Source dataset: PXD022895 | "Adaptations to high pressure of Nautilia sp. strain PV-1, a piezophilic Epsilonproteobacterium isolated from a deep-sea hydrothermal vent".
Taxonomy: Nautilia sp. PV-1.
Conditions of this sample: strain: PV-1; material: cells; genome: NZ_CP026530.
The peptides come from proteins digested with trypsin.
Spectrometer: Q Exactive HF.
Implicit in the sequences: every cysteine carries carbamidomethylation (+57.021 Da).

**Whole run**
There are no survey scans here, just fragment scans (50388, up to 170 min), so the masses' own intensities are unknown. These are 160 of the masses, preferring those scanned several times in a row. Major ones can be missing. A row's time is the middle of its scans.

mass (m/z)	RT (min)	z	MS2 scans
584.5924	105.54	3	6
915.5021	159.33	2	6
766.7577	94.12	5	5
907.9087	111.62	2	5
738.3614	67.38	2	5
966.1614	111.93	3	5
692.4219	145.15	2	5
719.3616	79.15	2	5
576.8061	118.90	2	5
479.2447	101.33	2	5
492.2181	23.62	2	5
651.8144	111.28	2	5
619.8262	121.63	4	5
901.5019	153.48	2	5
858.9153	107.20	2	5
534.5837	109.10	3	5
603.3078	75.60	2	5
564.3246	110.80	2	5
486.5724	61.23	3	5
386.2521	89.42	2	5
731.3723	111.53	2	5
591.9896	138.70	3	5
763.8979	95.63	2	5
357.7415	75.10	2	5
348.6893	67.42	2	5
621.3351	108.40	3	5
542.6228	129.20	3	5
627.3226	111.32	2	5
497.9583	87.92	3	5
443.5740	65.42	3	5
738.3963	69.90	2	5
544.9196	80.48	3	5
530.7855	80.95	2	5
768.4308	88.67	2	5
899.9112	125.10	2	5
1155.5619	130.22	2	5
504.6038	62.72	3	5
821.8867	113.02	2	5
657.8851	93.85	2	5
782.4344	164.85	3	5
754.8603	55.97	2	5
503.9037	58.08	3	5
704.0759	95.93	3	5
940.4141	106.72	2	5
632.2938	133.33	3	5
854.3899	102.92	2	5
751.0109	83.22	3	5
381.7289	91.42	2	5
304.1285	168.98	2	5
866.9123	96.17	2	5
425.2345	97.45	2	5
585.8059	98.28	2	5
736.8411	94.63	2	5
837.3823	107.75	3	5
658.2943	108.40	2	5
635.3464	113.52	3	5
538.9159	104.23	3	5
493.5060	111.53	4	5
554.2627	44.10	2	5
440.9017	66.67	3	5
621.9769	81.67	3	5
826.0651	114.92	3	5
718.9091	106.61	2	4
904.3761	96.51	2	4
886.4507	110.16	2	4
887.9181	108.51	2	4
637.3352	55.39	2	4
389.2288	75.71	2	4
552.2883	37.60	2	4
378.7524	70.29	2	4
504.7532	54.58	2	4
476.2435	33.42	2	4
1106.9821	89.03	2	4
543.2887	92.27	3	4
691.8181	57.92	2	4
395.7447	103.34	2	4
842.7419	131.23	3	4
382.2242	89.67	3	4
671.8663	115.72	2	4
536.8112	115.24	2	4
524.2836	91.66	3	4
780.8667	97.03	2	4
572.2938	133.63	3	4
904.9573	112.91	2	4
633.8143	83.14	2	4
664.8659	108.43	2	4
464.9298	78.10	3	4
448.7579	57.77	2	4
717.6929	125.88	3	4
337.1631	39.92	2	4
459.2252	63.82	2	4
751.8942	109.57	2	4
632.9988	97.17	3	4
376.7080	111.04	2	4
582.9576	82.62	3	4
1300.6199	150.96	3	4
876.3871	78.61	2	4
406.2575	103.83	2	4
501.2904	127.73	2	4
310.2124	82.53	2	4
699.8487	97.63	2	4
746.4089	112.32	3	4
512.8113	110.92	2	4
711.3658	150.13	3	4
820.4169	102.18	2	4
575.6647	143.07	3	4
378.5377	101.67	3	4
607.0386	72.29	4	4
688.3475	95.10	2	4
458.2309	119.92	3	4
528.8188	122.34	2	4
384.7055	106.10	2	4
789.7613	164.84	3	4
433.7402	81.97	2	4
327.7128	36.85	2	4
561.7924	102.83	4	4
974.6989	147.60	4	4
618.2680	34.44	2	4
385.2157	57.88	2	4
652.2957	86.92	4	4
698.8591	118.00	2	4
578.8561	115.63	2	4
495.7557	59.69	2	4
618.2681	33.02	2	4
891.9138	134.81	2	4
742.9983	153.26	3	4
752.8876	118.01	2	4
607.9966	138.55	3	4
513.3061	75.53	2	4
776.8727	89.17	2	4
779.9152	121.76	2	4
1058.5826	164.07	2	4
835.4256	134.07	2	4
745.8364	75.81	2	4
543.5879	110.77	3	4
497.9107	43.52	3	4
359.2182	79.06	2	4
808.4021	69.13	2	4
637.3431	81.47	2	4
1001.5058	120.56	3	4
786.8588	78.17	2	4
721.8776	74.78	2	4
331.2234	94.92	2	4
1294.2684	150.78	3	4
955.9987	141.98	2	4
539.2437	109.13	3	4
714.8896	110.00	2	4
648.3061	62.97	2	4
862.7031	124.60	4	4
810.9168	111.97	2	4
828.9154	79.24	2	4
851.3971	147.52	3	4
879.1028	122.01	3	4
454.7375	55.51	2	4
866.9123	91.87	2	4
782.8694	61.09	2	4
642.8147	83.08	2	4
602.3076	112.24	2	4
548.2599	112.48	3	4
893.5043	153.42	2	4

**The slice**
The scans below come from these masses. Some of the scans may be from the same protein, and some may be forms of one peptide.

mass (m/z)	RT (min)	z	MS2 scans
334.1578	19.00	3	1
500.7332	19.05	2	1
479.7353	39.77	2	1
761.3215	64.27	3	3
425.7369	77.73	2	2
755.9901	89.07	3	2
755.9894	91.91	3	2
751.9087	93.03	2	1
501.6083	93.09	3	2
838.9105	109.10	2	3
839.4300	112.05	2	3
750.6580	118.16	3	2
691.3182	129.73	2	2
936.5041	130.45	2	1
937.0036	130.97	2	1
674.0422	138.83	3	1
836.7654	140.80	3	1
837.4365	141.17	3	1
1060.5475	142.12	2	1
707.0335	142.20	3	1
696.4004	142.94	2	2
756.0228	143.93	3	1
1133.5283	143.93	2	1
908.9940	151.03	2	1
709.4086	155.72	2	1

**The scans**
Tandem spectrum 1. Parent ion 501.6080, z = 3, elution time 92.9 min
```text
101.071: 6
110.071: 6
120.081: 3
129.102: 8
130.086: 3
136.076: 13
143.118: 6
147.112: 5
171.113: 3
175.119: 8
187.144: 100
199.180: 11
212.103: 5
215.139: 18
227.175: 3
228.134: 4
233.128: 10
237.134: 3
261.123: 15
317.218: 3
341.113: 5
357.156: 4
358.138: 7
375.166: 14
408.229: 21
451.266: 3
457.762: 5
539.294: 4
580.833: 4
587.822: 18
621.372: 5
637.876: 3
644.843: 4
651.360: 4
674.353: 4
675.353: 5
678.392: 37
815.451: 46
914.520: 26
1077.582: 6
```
Ions assigned: y1 = 175.119 | y3 = 451.266 | y5 = 621.372 | y6 = 678.392 | y7 = 815.451 | y7 2+ = 408.229 | y8 = 914.520 | y8 2+ = 457.762 | y9 = 1077.582 | y9 2+ = 539.294 | y10 2+ = 587.822 | y11 2+ = 644.843 | b2 = 215.139 | a2 = 187.144 | int. GI-CO = 143.118 | int. GI = 171.113 | int. IL-CO = 199.180 | int. NP = 212.103 | int. IL = 227.175 | int. LN = 228.134 | int. PY-CO = 233.128 | int. VH = 237.134 | int. PY = 261.123 | int. NPY = 375.166 | imm. H = 110.071 | imm. Y = 136.076
Likeliest peptide: TLNPYVHGGILYR
Match confidence: 0.99

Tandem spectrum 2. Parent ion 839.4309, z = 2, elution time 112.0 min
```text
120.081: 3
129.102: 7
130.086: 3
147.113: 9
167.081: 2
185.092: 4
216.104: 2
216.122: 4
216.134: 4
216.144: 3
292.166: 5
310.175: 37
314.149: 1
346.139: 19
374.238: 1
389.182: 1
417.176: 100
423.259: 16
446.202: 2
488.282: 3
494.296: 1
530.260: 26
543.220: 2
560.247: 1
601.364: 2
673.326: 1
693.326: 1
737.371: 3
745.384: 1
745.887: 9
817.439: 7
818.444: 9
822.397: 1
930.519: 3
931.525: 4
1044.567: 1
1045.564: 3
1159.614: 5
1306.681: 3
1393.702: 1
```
Ions assigned: y1 = 147.113 | y4 = 374.238 | y5 = 488.282 | y6 = 601.364 | y8 = 817.439 | y9 = 930.519 | y10 = 1044.567 | y14 2+ = 745.384 | y1-H2O = 129.102 | y1-NH3 = 130.086 | imm. F = 120.081 | y14 2+ isotope = 745.887 | y8 isotope = 818.444 | y9 isotope = 931.525 | y10 isotope = 1045.564
Likeliest peptide: GEPSFNNLTDINGAVK with an M+2 precursor
Match confidence: 0.55
Other candidates: GEPSFN[+0.9840]NLTDINGAVK with an M+1 precursor, probability 0.25; GEPSFNN[+0.9840]LTDINGAVK with an M+1 precursor, probability 0.05
Deamidation and a 13C precursor both add about 1 Da.

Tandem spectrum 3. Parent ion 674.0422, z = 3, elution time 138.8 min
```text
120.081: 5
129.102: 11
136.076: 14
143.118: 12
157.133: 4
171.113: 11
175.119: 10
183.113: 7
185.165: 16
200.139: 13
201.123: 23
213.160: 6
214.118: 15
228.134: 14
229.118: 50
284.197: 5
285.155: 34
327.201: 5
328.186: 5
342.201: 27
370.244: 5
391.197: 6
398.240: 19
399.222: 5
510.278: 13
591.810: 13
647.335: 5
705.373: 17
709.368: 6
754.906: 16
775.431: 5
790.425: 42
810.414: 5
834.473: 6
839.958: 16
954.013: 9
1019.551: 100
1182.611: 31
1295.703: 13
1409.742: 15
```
Ions assigned: y1 = 175.119 | y5 = 647.335 | y6 = 775.431 | y8 = 1019.551 | y8 2+ = 510.278 | y9 = 1182.611 | y9 2+ = 591.810 | y10 = 1295.703 | y11 = 1409.742 | y11 2+ = 705.373 | y12 2+ = 754.906 | y13 2+ = 790.425 | y14 2+ = 839.958 | y16 2+ = 954.013 | b2 = 229.118 | b3 = 342.201 | a2 = 201.123 | int. VA-CO = 143.118 | int. VA = 171.113 | int. LV-CO = 185.165 | int. NL-CO = 200.139 | int. LV = 213.160 | int. VN = 214.118 | int. NL = 228.134 | int. LVA = 284.197 | int. AVN = 285.155 | int. VNL = 327.201 | int. DLV = 328.186 | int. NLY = 391.197 | int. AVNL = 398.240 | int. DLVA = 399.222 | imm. F = 120.081 | imm. Y = 136.076
Likeliest peptide: IDLVAVNLYPFKETIER
Match confidence: 0.99

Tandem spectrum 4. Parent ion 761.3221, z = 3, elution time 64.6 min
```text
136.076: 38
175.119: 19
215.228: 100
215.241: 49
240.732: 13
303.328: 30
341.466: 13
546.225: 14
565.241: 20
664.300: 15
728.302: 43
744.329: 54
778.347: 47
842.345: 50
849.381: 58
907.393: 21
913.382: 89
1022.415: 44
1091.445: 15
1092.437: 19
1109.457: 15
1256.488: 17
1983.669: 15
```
Ions assigned: y1 = 175.119 | y4 = 565.241 | y5 = 728.302 | y6 = 842.345 | y7 = 913.382 | b7 = 744.329 | b8 = 907.393 | b9 = 1022.415 | b10 = 1109.457 | b11 = 1256.488 | y5-CH4SO = 664.300 | y6-CH4SO = 778.347 | y7-CH4SO = 849.381 | b10-H2O = 1091.445 | b10-H2O 2+ = 546.225 | imm. Y = 136.076
Likeliest peptide: AYEHTAAYDSM[+15.9949]IANYM[+15.9949]NER
Match confidence: 0.99

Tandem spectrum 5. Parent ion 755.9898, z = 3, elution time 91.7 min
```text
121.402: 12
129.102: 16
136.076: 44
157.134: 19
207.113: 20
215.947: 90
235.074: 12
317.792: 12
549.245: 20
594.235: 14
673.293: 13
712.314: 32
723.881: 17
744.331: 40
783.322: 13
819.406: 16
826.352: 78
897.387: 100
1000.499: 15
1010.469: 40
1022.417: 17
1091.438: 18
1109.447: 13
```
Against scan 4, this peptide measures about 16.00 Da lighter. Shared peaks include scan 4's b7, b9 and b10. Moved by the same mass: scan 4's y4 to 549.245, y5 to 712.314, y6 to 826.352, y7 to 897.387.
Ions assigned: y4 = 549.245 | y5 = 712.314 | y6 = 826.352 | y7 = 897.387 | y8 = 1010.469 | b6 = 673.293 | b7 = 744.331 | b9 = 1022.417 | b10 = 1109.447 | b10-H2O = 1091.438 | a2 = 207.113 | int. SM[+15.9949] = 235.074 | imm. Y = 136.076
Likeliest peptide: AYEHTAAYDSM[+15.9949]IANYMNER
Match confidence: 0.99

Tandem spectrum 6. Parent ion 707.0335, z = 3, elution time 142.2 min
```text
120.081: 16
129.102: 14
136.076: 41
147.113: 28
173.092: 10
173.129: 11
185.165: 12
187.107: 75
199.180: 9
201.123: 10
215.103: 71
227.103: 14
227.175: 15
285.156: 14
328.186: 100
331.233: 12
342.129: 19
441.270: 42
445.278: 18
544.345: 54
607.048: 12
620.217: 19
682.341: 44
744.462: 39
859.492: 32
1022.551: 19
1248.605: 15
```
Ions assigned: y1 = 147.113 | y3 = 331.233 | y4 = 445.278 | y5 = 544.345 | y7 = 744.462 | y8 = 859.492 | y9 = 1022.551 | y12 2+ = 682.341 | b2 = 215.103 | b3 = 328.186 | b4 = 441.270 | y1-H2O = 129.102 | y11-H2O = 1248.605 | a2 = 187.107 | int. VT-CO = 173.129 | int. LI-CO = 199.180 | int. VT = 201.123 | int. PE = 227.103 | int. LI = 227.175 | int. VNA = 285.156 | int. DPE = 342.129 | int. PEDYD = 620.217 | imm. Y = 136.076
Likeliest peptide: DVLIVTDPEDYDTVVNALK
Match confidence: 0.99

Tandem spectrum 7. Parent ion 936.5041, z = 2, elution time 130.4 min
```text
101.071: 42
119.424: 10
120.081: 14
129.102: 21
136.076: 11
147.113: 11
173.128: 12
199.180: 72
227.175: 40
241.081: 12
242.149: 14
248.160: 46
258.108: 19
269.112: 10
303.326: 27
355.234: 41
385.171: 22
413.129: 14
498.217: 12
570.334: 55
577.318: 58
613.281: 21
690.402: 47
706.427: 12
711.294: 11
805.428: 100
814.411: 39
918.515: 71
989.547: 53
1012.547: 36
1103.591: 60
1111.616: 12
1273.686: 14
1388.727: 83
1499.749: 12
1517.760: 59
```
Ions assigned: y1 = 147.113 | y2 = 248.160 | y5 = 577.318 | y6 = 690.402 | y7 = 805.428 | y8 = 918.515 | y9 = 989.547 | y13 = 1388.727 | y14 = 1517.760 | b2 = 227.175 | b3 = 355.234 | y1-H2O = 129.102 | y14-H2O = 1499.749 | y15-H2O 2+ = 814.411 | a2 = 199.180 | int. LQ = 242.149 | int. QE = 258.108 | imm. Q = 101.071
Likeliest peptide: ILQENGIDAIDISEITK
Match confidence: 0.99

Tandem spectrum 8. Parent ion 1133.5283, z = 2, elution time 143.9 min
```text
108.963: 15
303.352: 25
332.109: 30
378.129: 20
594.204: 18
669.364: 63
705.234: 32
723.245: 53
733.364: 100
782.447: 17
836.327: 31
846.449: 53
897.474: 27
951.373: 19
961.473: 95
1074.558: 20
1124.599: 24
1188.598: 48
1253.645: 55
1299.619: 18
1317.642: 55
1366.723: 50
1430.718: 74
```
Ions assigned: y7 = 733.364 | y8 = 846.449 | y9 = 961.473 | y10 = 1074.558 | y11 = 1188.598 | y12 = 1317.642 | y13 = 1430.718 | b3 = 332.109 | b5 = 594.204 | b6 = 723.245 | b7 = 836.327 | y7-CH4SO = 669.364 | y8-CH4SO = 782.447 | y9-CH4SO = 897.474 | y11-CH4SO = 1124.599 | y12-CH4SO = 1253.645 | y12-H2O = 1299.619 | y13-CH4SO = 1366.723 | b6-H2O = 705.234 | int. DDF = 378.129
Likeliest peptide: TDDFDEIIENIDIGGPTM[+15.9949]VR
Match confidence: 0.99

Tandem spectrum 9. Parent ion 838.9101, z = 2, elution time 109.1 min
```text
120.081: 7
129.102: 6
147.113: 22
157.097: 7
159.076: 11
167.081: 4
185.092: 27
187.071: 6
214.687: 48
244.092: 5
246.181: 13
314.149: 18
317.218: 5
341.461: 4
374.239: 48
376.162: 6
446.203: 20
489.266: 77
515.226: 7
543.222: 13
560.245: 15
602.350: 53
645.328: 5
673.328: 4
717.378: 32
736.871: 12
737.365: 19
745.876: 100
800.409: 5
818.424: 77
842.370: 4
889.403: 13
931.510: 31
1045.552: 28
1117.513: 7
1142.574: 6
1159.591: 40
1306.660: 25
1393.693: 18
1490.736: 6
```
Ions assigned: y1 = 147.113 | y2 = 246.181 | y3 = 317.218 | y4 = 374.239 | y5 = 489.266 | y6 = 602.350 | y7 = 717.378 | y8 = 818.424 | y9 = 931.510 | y10 = 1045.552 | y11 = 1159.591 | y12 = 1306.660 | y13 = 1393.693 | y14 = 1490.736 | y14 2+ = 745.876 | b2 = 187.071 | y1-H2O = 129.102 | y8-H2O = 800.409 | y11-NH3 = 1142.574 | y12-NH3 2+ = 645.328 | y14-H2O 2+ = 736.871 | y14-NH3 2+ = 737.365 | b8-NH3 = 842.370 | a2 = 159.076 | int. PS-CO = 157.097 | int. PS-H2O = 167.081 | int. PS = 185.092 | int. N[+0.9840]GA = 244.092 | int. FNN = 376.162 | int. PSFN = 446.203 | int. PSFNN = 560.245 | int. PSFNNL = 673.328 | imm. F = 120.081
Likeliest peptide: GEPSFNNLTDIN[+0.9840]GAVK
Match confidence: 0.99

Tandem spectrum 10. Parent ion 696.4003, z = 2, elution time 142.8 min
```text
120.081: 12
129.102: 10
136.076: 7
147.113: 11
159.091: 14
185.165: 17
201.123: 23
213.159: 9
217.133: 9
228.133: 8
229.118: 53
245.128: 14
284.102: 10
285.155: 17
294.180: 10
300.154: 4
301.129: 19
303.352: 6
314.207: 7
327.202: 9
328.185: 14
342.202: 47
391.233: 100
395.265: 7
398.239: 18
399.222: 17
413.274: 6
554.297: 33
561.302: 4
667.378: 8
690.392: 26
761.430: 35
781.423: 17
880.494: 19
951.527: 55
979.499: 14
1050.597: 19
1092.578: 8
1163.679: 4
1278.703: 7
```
Relative to scan 3, this peptide measures about 628.32 Da lighter. Recurring here: that scan's b2 and b3. Moved by the same mass: that scan's y6 to 147.113 (y1 here), y8 to 391.233 (y3 here), y9 to 554.297 (y4 here), y10 to 667.378 (y5 here), y11 to 781.423 (y6 here).
Ions assigned: y1 = 147.113 | y2 = 294.180 | y3 = 391.233 | y4 = 554.297 | y5 = 667.378 | y6 = 781.423 | y7 = 880.494 | y8 = 951.527 | y9 = 1050.597 | y10 = 1163.679 | y11 = 1278.703 | b2 = 229.118 | b3 = 342.202 | y1-H2O = 129.102 | a2 = 201.123 | a3 = 314.207 | int. LV-CO = 185.165 | int. LV = 213.159 | int. PF-CO = 217.133 | int. NL = 228.133 | int. PF = 245.128 | int. AVN = 285.155 | int. VNL = 327.202 | int. DLV = 328.185 | int. AVNL = 398.239 | int. DLVA = 399.222 | imm. F = 120.081 | imm. Y = 136.076
Likeliest peptide: IDLVAVNLYPFK
Match confidence: 0.99

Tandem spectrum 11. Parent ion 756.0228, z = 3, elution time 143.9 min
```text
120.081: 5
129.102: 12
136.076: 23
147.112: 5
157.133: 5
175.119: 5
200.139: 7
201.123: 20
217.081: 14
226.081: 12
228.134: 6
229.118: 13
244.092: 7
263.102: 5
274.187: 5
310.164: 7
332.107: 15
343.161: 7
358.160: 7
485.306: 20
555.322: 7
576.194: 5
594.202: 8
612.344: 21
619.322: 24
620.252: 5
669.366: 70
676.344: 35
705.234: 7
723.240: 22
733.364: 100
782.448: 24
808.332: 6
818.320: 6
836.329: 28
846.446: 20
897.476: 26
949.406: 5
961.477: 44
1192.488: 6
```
Same neutral mass as scan 8, in a different charge state and at about the same time. Recurring here: scan 8's b3, b5, b6, b7, y7, y8 and y9.
Ions assigned: y1 = 175.119 | y2 = 274.187 | y5 = 619.322 | y5 2+ = 310.164 | y6 = 676.344 | y7 = 733.364 | y8 = 846.446 | y9 = 961.477 | b2 = 217.081 | b3 = 332.107 | b5 = 594.202 | b6 = 723.240 | b7 = 836.329 | b8 = 949.406 | b10 = 1192.488 | y5-CH4SO = 555.322 | y6-CH4SO = 612.344 | y7-CH4SO = 669.366 | y8-CH4SO = 782.448 | y9-CH4SO = 897.476 | b5-H2O = 576.194 | b6-H2O = 705.234 | b7-H2O = 818.320 | a7 = 808.332 | int. NI-CO = 200.139 | int. ID-CO = 201.123 | int. EN-H2O = 226.081 | int. NI = 228.134 | int. ID = 229.118 | int. EN = 244.092 | int. DF = 263.102 | int. NID = 343.161 | int. DEI = 358.160 | imm. F = 120.081
Likeliest peptide: TDDFDEIIENIDIGGPTM[+15.9949]VR
Match confidence: 0.99

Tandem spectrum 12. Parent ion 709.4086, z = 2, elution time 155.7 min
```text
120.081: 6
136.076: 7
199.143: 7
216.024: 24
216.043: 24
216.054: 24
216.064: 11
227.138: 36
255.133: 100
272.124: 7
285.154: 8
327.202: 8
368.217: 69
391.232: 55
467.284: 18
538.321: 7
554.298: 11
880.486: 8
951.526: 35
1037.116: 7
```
Relative to scan 10, the neutral mass is about 26.02 Da heavier. The peaks in common include that scan's y3, y4, y7 and y8. Shifted by that mass: scan 10's b2 to 255.133, b3 to 368.217.
Ions assigned: y3 = 391.232 | y4 = 554.298 | y7 = 880.486 | y8 = 951.526 | b2 = 255.133 | b3 = 368.217 | b4 = 467.284 | b5 = 538.321 | a2 = 227.138 | int. AVN = 285.154 | int. VNL = 327.202 | imm. F = 120.081 | imm. Y = 136.076
Likeliest peptide: [+26.0157]-IDLVAVNLYPFK
Match confidence: 0.90

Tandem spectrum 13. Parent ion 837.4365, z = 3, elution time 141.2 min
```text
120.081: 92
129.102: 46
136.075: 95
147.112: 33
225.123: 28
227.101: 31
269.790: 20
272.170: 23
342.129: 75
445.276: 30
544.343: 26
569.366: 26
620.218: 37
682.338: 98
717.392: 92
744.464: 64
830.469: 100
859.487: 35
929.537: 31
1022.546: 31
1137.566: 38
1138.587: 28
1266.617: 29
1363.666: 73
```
Ions assigned: y1 = 147.112 | y4 = 445.276 | y5 = 544.343 | y7 = 744.464 | y8 = 859.487 | y9 = 1022.546 | y10 = 1137.566 | y11 = 1266.617 | y12 = 1363.666 | y12 2+ = 682.338 | b6 = 717.392 | b7 = 830.469 | b8 = 929.537 | y1-H2O = 129.102 | int. PE = 227.101 | int. DPE = 342.129 | int. PEDYD = 620.218 | imm. F = 120.081 | imm. Y = 136.075
Likeliest peptide: NFKDVLIVTDPEDYDTVVNALK with an M+2 precursor
Match confidence: 0.99

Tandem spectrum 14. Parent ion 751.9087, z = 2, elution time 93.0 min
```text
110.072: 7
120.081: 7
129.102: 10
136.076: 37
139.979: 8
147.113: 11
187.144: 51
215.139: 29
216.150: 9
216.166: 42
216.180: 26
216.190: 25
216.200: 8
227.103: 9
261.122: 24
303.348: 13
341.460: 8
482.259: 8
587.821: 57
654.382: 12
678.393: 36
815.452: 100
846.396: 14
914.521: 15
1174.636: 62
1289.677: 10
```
Same neutral mass as scan 1, at another charge and at about the same time. The peaks in common include scan 1's b2, y6, y7, y8 and y10 2+.
Ions assigned: y6 = 678.393 | y7 = 815.452 | y8 = 914.521 | y10 = 1174.636 | y10 2+ = 587.821 | b2 = 215.139 | a2 = 187.144 | int. PY = 261.122 | imm. H = 110.072 | imm. Y = 136.076
Likeliest peptide: TLNPYVHGGILYR
Match confidence: 0.90

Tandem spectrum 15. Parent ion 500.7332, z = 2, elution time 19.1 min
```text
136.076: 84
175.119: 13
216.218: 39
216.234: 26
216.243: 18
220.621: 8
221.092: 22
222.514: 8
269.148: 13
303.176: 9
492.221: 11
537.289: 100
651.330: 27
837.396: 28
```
Ions assigned: y1 = 175.119 | y2 = 303.176 | y4 = 537.289 | y4 2+ = 269.148 | y5 = 651.330 | y7 = 837.396 | b2 = 221.092 | prec-NH3 2+ = 492.221 | imm. Y = 136.076
Likeliest peptide: YGENPHQR
Match confidence: 0.99

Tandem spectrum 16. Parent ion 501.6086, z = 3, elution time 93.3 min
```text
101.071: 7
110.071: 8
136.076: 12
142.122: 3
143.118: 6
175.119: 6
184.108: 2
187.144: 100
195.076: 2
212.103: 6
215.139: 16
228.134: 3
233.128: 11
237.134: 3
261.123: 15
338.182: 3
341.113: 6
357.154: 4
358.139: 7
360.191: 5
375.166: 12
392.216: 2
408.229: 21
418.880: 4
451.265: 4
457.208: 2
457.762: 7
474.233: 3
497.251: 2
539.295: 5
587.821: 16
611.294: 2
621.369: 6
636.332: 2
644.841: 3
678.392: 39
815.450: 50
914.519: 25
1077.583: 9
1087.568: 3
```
Same neutral mass as scan 14, at another charge and at about the same time. The peaks in common include scan 14's b2, y6, y7, y8 and y10 2+.
Ions assigned: y1 = 175.119 | y2 = 338.182 | y3 = 451.265 | y5 = 621.369 | y6 = 678.392 | y7 = 815.450 | y7 2+ = 408.229 | y8 = 914.519 | y8 2+ = 457.762 | y9 = 1077.583 | y9 2+ = 539.295 | y10 2+ = 587.821 | y10 3+ = 392.216 | y11 2+ = 644.841 | b2 = 215.139 | y11-NH3 2+ = 636.332 | a2 = 187.144 | int. NP-CO = 184.108 | int. NP = 212.103 | int. LN = 228.134 | int. PY-CO = 233.128 | int. VH = 237.134 | int. PY = 261.123 | int. PYV = 360.191 | int. NPY = 375.166 | int. NPYV = 474.233 | int. PYVH = 497.251 | int. PYVHGG = 611.294 | imm. H = 110.071 | imm. Y = 136.076
Likeliest peptide: TLNPYVHGGILYR
Match confidence: 0.99

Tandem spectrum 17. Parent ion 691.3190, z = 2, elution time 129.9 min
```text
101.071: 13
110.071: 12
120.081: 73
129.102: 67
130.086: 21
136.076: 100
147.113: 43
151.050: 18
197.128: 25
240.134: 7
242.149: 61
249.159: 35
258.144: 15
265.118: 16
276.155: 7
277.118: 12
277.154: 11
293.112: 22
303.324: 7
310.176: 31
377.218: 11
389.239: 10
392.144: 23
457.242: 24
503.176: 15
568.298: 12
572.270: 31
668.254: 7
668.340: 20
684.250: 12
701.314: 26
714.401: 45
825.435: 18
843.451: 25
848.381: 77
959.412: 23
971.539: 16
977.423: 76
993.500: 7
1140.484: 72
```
Ions assigned: y1 = 147.113 | y2 = 310.176 | y3 = 457.242 | y4 = 572.270 | y5 = 701.314 | y6 = 848.381 | y7 = 977.423 | y8 = 1140.484 | b3 = 242.149 | y1-H2O = 129.102 | y1-NH3 = 130.086 | y7-H2O = 959.412 | a2 = 101.071 | int. LY-CO = 249.159 | int. YE-CO = 265.118 | int. EF = 277.118 | int. LY = 277.154 | int. YE = 293.112 | int. FED = 392.144 | imm. F = 120.081 | imm. Y = 136.076
Likeliest peptide: GALYEFEDFYK
Match confidence: 0.99

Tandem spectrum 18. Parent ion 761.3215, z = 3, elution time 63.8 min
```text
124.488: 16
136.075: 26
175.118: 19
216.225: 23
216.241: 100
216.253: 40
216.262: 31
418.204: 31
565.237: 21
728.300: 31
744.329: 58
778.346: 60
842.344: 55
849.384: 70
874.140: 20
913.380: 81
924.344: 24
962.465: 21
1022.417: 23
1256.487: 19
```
Same precursor as scan 4. Shared peaks include scan 4's b7, b9, b11, y1, y4, y5, y6 and y7.
Ions assigned: y1 = 175.118 | y3 = 418.204 | y4 = 565.237 | y5 = 728.300 | y6 = 842.344 | y7 = 913.380 | b7 = 744.329 | b9 = 1022.417 | b11 = 1256.487 | y6-CH4SO = 778.346 | y7-CH4SO = 849.384 | y8-CH4SO = 962.465 | imm. Y = 136.075
Likeliest peptide: AYEHTAAYDSM[+15.9949]IANYM[+15.9949]NER
Match confidence: 0.99

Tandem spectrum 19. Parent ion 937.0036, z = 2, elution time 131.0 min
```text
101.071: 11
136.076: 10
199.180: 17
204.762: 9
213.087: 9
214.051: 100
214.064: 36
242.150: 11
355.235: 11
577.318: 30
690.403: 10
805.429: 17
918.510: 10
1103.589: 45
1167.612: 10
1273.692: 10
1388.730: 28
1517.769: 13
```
Ions assigned: y5 = 577.318 | y6 = 690.403 | y7 = 805.429 | y8 = 918.510 | y13 = 1388.730 | y14 = 1517.769 | b3 = 355.235 | a2 = 199.180 | imm. Q = 101.071
Likeliest peptide: ILQENGIDAIDISEITK with an M+1 precursor
Match confidence: 0.90

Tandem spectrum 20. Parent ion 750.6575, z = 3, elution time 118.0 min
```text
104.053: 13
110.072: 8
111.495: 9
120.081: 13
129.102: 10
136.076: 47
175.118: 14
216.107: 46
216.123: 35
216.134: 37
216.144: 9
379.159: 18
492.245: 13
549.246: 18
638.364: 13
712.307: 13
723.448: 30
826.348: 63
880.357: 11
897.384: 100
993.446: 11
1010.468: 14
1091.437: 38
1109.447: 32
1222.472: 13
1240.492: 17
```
Compared with scan 5, this peptide measures about 16.00 Da lighter. The peaks in common include scan 5's b10, y4, y5, y6, y7 and y8.
Ions assigned: y1 = 175.118 | y4 = 549.246 | y5 = 712.307 | y6 = 826.348 | y7 = 897.384 | y8 = 1010.468 | b10 = 1109.447 | b11 = 1240.492 | y7-NH3 = 880.357 | y8-NH3 = 993.446 | b10-H2O = 1091.437 | b11-H2O = 1222.472 | imm. M = 104.053 | imm. H = 110.072 | imm. Y = 136.076
Likeliest peptide: AYEHTAAYDSMIANYMNER
Match confidence: 0.90

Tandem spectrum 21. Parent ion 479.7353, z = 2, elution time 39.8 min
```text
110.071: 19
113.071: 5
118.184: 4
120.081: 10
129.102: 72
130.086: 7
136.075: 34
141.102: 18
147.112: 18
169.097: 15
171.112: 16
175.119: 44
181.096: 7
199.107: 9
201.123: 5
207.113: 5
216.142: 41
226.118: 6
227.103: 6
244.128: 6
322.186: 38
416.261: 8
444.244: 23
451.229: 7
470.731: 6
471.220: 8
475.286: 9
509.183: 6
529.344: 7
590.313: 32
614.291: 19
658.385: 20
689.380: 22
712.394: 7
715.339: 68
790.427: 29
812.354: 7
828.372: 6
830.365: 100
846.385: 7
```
Ions assigned: y1 = 175.119 | y2 = 322.186 | y3 = 451.229 | y4 = 614.291 | y5 = 715.339 | y6 = 830.365 | b2 = 244.128 | y6-H2O = 812.354 | b2-H2O = 226.118 | b2-NH3 = 227.103 | prec-H2O 2+ = 470.731 | prec-NH3 2+ = 471.220 | int. DTYE = 509.183 | imm. F = 120.081 | imm. Y = 136.075
Likeliest peptide: KDTYEFR
Match confidence: 0.99

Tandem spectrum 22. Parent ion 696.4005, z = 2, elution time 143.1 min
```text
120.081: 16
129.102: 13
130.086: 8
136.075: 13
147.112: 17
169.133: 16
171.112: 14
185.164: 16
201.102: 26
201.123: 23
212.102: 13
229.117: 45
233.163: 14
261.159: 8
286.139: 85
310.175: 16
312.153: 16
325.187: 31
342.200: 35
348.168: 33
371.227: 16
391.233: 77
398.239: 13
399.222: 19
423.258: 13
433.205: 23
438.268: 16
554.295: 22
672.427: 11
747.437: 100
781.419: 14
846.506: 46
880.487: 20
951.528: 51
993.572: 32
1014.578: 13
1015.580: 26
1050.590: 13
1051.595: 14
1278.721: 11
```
Same precursor as scan 10 and at about the same time. The peaks in common include scan 10's b3, y1, y3, y4, y6, y7, y8 and y9.
Ions assigned: y1 = 147.112 | y3 = 391.233 | y4 = 554.295 | y6 = 781.419 | y7 = 880.487 | y8 = 951.528 | y9 = 1050.590 | b2 = 229.117 | b3 = 342.200 | y1-H2O = 129.102 | y1-NH3 = 130.086 | b4-H2O = 423.258 | a2 = 201.123 | int. AVNL = 398.239 | int. DLVA = 399.222 | imm. F = 120.081 | imm. Y = 136.075 | y9 isotope = 1051.595
Likeliest peptide: IDLVAVNLYPFK
Match confidence: 0.99

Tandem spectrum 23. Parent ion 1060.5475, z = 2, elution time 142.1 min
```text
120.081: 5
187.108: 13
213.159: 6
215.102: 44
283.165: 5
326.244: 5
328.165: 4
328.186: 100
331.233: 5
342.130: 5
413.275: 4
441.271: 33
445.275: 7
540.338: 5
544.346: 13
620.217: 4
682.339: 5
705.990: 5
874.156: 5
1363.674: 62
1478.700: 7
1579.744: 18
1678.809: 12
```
Ions assigned: y3 = 331.233 | y4 = 445.275 | y5 = 544.346 | y12 = 1363.674 | y12 2+ = 682.339 | y13 = 1478.700 | y14 = 1579.744 | y15 = 1678.809 | b2 = 215.102 | b3 = 328.186 | b4 = 441.271 | b5 = 540.338 | a2 = 187.108 | a4 = 413.275 | int. VL = 213.159 | int. VLI = 326.244 | int. DPE = 342.130 | int. PEDYD = 620.217
Likeliest peptide: DVLIVTDPEDYDTVVNALK with an M+1 precursor
Match confidence: 0.99

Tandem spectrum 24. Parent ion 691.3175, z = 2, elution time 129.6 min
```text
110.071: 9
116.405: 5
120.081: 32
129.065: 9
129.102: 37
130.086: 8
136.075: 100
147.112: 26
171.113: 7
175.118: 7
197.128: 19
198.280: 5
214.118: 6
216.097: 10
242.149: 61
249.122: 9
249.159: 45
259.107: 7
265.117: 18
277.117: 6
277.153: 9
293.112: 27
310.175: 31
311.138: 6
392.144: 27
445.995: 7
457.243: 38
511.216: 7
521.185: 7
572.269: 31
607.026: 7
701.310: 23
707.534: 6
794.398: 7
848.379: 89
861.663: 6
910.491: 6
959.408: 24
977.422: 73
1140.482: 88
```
The same precursor as scan 17 and at about the same time. Recurring here: that scan's y1, y2, y3, y4, y5, y6, y7 and y8.
Ions assigned: y1 = 147.112 | y2 = 310.175 | y3 = 457.243 | y4 = 572.269 | y5 = 701.310 | y6 = 848.379 | y7 = 977.422 | y8 = 1140.482 | b2 = 129.065 | b3 = 242.149 | y1-H2O = 129.102 | y1-NH3 = 130.086 | y7-H2O = 959.408 | int. EF-CO = 249.122 | int. LY-CO = 249.159 | int. EF-H2O = 259.107 | int. YE-CO = 265.117 | int. EF = 277.117 | int. LY = 277.153 | int. YE = 293.112 | int. FY = 311.138 | int. FED = 392.144 | int. EFED = 521.185 | imm. F = 120.081 | imm. Y = 136.075
Likeliest peptide: GALYEFEDFYK
Match confidence: 0.99

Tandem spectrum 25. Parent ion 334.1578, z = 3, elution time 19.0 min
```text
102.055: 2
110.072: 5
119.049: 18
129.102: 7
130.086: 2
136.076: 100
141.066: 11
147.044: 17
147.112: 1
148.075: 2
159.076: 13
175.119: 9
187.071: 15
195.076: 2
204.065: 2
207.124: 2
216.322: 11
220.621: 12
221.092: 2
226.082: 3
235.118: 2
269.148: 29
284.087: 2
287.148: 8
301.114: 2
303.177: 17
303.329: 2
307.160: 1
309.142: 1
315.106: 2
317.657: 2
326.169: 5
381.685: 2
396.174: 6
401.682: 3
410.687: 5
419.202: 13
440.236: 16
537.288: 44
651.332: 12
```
Same neutral mass as scan 15, at another charge and at about the same time. Recurring here: that scan's b2, y1, y2, y4, y4 2+ and y5.
Ions assigned: y1 = 175.119 | y2 = 303.177 | y3 = 440.236 | y3 2+ = 220.621 | y4 = 537.288 | y4 2+ = 269.148 | y5 = 651.332 | y5 2+ = 326.169 | y7 2+ = 419.202 | b2 = 221.092 | y5-NH3 2+ = 317.657 | y6-H2O 2+ = 381.685 | y7-NH3 2+ = 410.687 | int. GE-CO = 159.076 | int. GE = 187.071 | int. PH-CO = 207.124 | int. PH = 235.118 | int. GEN = 301.114 | imm. E = 102.055 | imm. H = 110.072 | imm. Y = 136.076
Likeliest peptide: YGENPHQR
Match confidence: 0.99

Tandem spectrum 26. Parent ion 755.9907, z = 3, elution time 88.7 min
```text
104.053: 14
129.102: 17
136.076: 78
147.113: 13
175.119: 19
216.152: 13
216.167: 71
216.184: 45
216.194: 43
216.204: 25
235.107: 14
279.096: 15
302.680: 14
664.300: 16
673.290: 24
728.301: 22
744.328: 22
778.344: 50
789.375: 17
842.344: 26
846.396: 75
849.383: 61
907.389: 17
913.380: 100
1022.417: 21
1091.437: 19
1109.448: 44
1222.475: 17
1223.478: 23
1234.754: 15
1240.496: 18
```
Same precursor as scan 5, but 3 min earlier. A modification may sit on another residue here, which would move the fragments between the two sites. Recurring here: scan 5's b6, b7, b9 and b10.
Ions assigned: y1 = 175.119 | y5 = 728.301 | y6 = 842.344 | y7 = 913.380 | b2 = 235.107 | b6 = 673.290 | b7 = 744.328 | b8 = 907.389 | b9 = 1022.417 | b10 = 1109.448 | b11 = 1240.496 | y5-CH4SO = 664.300 | y6-CH4SO = 778.344 | y7-CH4SO = 849.383 | b10-H2O = 1091.437 | b11-H2O = 1222.475 | int. YD = 279.096 | imm. M = 104.053 | imm. Y = 136.076 | b11-H2O isotope = 1223.478
Likeliest peptide: AYEHTAAYDSMIANYM[+15.9949]NER
Match confidence: 0.99

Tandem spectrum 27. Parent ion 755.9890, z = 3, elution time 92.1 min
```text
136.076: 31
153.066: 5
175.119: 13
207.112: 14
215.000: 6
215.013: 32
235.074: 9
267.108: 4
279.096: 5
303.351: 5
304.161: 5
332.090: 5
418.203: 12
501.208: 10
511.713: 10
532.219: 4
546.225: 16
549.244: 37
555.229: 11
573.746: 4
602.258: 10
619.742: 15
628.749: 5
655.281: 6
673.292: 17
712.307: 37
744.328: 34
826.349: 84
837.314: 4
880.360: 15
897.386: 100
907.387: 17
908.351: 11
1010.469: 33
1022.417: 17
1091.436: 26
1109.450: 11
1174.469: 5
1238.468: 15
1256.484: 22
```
The same precursor as scan 5 and at about the same time. Recurring here: scan 5's b7, b9, b10, y4, y5, y6, y7 and y8.
Ions assigned: y1 = 175.119 | y2 = 304.161 | y3 = 418.203 | y4 = 549.244 | y5 = 712.307 | y6 = 826.349 | y7 = 897.386 | y8 = 1010.469 | b4 = 501.208 | b5 = 602.258 | b6 = 673.292 | b7 = 744.328 | b8 = 907.387 | b9 = 1022.417 | b9 2+ = 511.713 | b10 = 1109.450 | b10 2+ = 555.229 | b11 = 1256.484 | b11 2+ = 628.749 | y4-NH3 = 532.219 | y7-NH3 = 880.360 | b6-H2O = 655.281 | b10-H2O = 1091.436 | b10-H2O 2+ = 546.225 | b11-H2O = 1238.468 | b11-H2O 2+ = 619.742 | a2 = 207.112 | int. SM[+15.9949] = 235.074 | int. EH = 267.108 | int. YD = 279.096 | imm. Y = 136.076
Likeliest peptide: AYEHTAAYDSM[+15.9949]IANYMNER
Match confidence: 0.99

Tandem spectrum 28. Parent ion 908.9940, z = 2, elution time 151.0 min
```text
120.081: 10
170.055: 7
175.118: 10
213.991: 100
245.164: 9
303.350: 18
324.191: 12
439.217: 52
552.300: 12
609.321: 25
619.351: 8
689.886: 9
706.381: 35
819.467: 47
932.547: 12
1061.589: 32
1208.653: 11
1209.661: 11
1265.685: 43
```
Ions assigned: y1 = 175.118 | y6 = 619.351 | y7 = 706.381 | y8 = 819.467 | y9 = 932.547 | y10 = 1061.589 | y11 = 1208.653 | y12 = 1265.685 | y13 2+ = 689.886 | b3 = 324.191 | b4 = 439.217 | b5 = 552.300 | b6 = 609.321 | imm. F = 120.081 | y11 isotope = 1209.661
Likeliest peptide: [-17.0265]-QLVDLGFEIISTGGTKR
Match confidence: 0.99

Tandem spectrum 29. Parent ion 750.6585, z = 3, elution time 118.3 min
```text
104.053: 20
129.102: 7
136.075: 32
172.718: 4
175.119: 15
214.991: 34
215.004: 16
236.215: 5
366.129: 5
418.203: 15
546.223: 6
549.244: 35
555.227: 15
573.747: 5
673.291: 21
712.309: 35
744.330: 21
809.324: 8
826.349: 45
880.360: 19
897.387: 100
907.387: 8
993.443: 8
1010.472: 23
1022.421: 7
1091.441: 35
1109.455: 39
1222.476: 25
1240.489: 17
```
The same precursor as scan 20 and at about the same time. Shared peaks include scan 20's b10, b11, y1, y4, y5, y6, y7 and y8.
Ions assigned: y1 = 175.119 | y3 = 418.203 | y4 = 549.244 | y5 = 712.309 | y6 = 826.349 | y7 = 897.387 | y8 = 1010.472 | b6 = 673.291 | b7 = 744.330 | b8 = 907.387 | b9 = 1022.421 | b10 = 1109.455 | b10 2+ = 555.227 | b11 = 1240.489 | y6-NH3 = 809.324 | y7-NH3 = 880.360 | y8-NH3 = 993.443 | b10-H2O = 1091.441 | b10-H2O 2+ = 546.223 | b11-H2O = 1222.476 | int. YDS = 366.129 | imm. M = 104.053 | imm. Y = 136.075
Likeliest peptide: AYEHTAAYDSMIANYMNER
Match confidence: 0.99

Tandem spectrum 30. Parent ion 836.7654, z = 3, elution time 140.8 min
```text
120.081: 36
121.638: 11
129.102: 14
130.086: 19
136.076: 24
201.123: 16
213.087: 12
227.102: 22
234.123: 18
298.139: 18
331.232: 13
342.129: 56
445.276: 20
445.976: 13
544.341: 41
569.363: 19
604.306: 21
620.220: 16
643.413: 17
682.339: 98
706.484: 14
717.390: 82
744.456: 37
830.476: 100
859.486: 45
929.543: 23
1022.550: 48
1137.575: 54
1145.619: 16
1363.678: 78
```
Against scan 6, this peptide measures about 389.20 Da heavier. Shared peaks include that scan's y3, y4, y5, y7, y8, y9 and y12 2+. Moved by the same mass: scan 6's b2 to 604.306 (b5 here), b3 to 717.390 (b6 here), b4 to 830.476 (b7 here).
Ions assigned: y3 = 331.232 | y4 = 445.276 | y5 = 544.341 | y6 = 643.413 | y7 = 744.456 | y8 = 859.486 | y9 = 1022.550 | y10 = 1137.575 | y12 = 1363.678 | y12 2+ = 682.339 | b5 = 604.306 | b6 = 717.390 | b7 = 830.476 | b8 = 929.543 | b10 = 1145.619 | y1-H2O = 129.102 | y1-NH3 = 130.086 | a2 = 234.123 | int. VT = 201.123 | int. DP = 213.087 | int. PE = 227.102 | int. DPE = 342.129 | int. PEDYD = 620.220 | imm. F = 120.081 | imm. Y = 136.076
Likeliest peptide: NFKDVLIVTDPEDYDTVVNALK
Match confidence: 0.99

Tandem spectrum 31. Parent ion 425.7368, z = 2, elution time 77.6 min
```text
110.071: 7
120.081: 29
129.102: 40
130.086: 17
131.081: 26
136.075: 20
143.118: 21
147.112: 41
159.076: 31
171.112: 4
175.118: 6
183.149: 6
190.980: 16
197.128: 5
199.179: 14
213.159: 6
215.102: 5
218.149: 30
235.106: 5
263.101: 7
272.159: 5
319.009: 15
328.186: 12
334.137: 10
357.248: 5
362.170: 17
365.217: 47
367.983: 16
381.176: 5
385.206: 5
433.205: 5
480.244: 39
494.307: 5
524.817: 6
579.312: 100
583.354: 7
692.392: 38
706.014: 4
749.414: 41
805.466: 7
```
Ions assigned: y1 = 147.112 | y2 = 218.149 | y3 = 365.217 | y4 = 480.244 | y5 = 579.312 | y6 = 692.392 | y7 = 749.414 | b2 = 159.076 | b3 = 272.159 | y1-H2O = 129.102 | y1-NH3 = 130.086 | a2 = 131.081 | int. GI-CO = 143.118 | int. GI = 171.112 | int. IV = 213.159 | int. VD = 215.102 | int. DF-CO = 235.106 | int. DF = 263.101 | int. IVD = 328.186 | int. DFA = 334.137 | int. VDF = 362.170 | int. GIVD = 385.206 | int. VDFA = 433.205 | imm. F = 120.081
Likeliest peptide: TGIVDFAK
Match confidence: 0.99

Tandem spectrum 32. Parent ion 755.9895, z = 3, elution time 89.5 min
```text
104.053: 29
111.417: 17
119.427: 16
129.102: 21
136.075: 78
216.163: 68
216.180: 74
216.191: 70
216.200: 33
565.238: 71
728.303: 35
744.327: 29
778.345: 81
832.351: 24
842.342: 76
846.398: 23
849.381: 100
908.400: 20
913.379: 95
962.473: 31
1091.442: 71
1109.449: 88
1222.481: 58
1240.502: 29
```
The same precursor as scan 26. Recurring here: that scan's b7, b10, y5, y6 and y7.
Ions assigned: y4 = 565.238 | y5 = 728.303 | y6 = 842.342 | y7 = 913.379 | b7 = 744.327 | b10 = 1109.449 | y6-CH4SO = 778.345 | y7-CH4SO = 849.381 | b10-H2O = 1091.442 | b11-H2O = 1222.481 | imm. M = 104.053 | imm. Y = 136.075
Likeliest peptide: AYEHTAAYDSMIANYM[+15.9949]NER
Match confidence: 0.90

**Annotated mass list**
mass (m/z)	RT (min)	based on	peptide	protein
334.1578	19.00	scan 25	YGENPHQR	purH
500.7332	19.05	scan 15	YGENPHQR	purH
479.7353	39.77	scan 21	KDTYEFR	purH
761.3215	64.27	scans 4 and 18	AYEHTAAYDSM[+15.9949]IANYM[+15.9949]NER	purH
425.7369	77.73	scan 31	TGIVDFAK	purH
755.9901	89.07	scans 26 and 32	AYEHTAAYDSMIANYM[+15.9949]NER	purH
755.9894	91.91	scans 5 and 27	AYEHTAAYDSM[+15.9949]IANYMNER	purH
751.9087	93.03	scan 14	TLNPYVHGGILYR	purH
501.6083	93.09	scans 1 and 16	TLNPYVHGGILYR	purH
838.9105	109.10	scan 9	GEPSFNNLTDIN[+0.9840]GAVK	purH
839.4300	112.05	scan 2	GEPSFNNLTDINGAVK with an M+2 precursor (uncertain)	purH
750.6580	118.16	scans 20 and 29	AYEHTAAYDSMIANYMNER	purH
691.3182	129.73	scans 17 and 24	GALYEFEDFYK	purH
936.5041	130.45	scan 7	ILQENGIDAIDISEITK	purH
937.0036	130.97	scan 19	ILQENGIDAIDISEITK with an M+1 precursor	purH
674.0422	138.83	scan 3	IDLVAVNLYPFKETIER	purH
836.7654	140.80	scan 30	NFKDVLIVTDPEDYDTVVNALK	purH
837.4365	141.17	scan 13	NFKDVLIVTDPEDYDTVVNALK with an M+2 precursor	purH
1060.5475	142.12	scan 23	DVLIVTDPEDYDTVVNALK with an M+1 precursor	purH
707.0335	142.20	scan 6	DVLIVTDPEDYDTVVNALK	purH
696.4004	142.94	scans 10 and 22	IDLVAVNLYPFK	purH
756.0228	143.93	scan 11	TDDFDEIIENIDIGGPTM[+15.9949]VR	purH
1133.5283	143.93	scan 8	TDDFDEIIENIDIGGPTM[+15.9949]VR	purH
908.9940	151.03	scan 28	[-17.0265]-QLVDLGFEIISTGGTKR	purH
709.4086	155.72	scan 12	[+26.0157]-IDLVAVNLYPFK	purH

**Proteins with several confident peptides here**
- Scans 1, 2, 3, 4, 5, 6, 7, 8, 9, 10, 11, 12, 13, 14, 15, 16, 17, 18, 19, 20, 21, 22, 23, 24, 25, 26, 27, 28, 29, 30, 31 and 32: 14 peptides of Bifunctional purine biosynthesis protein PurH (purH, B9L973, Nautilia profundicola). These scans cover residues 11-52, 63-75, 91-127, 132-153, 156-162, 169-187, 208-226 and 233-248 of its 504 residues.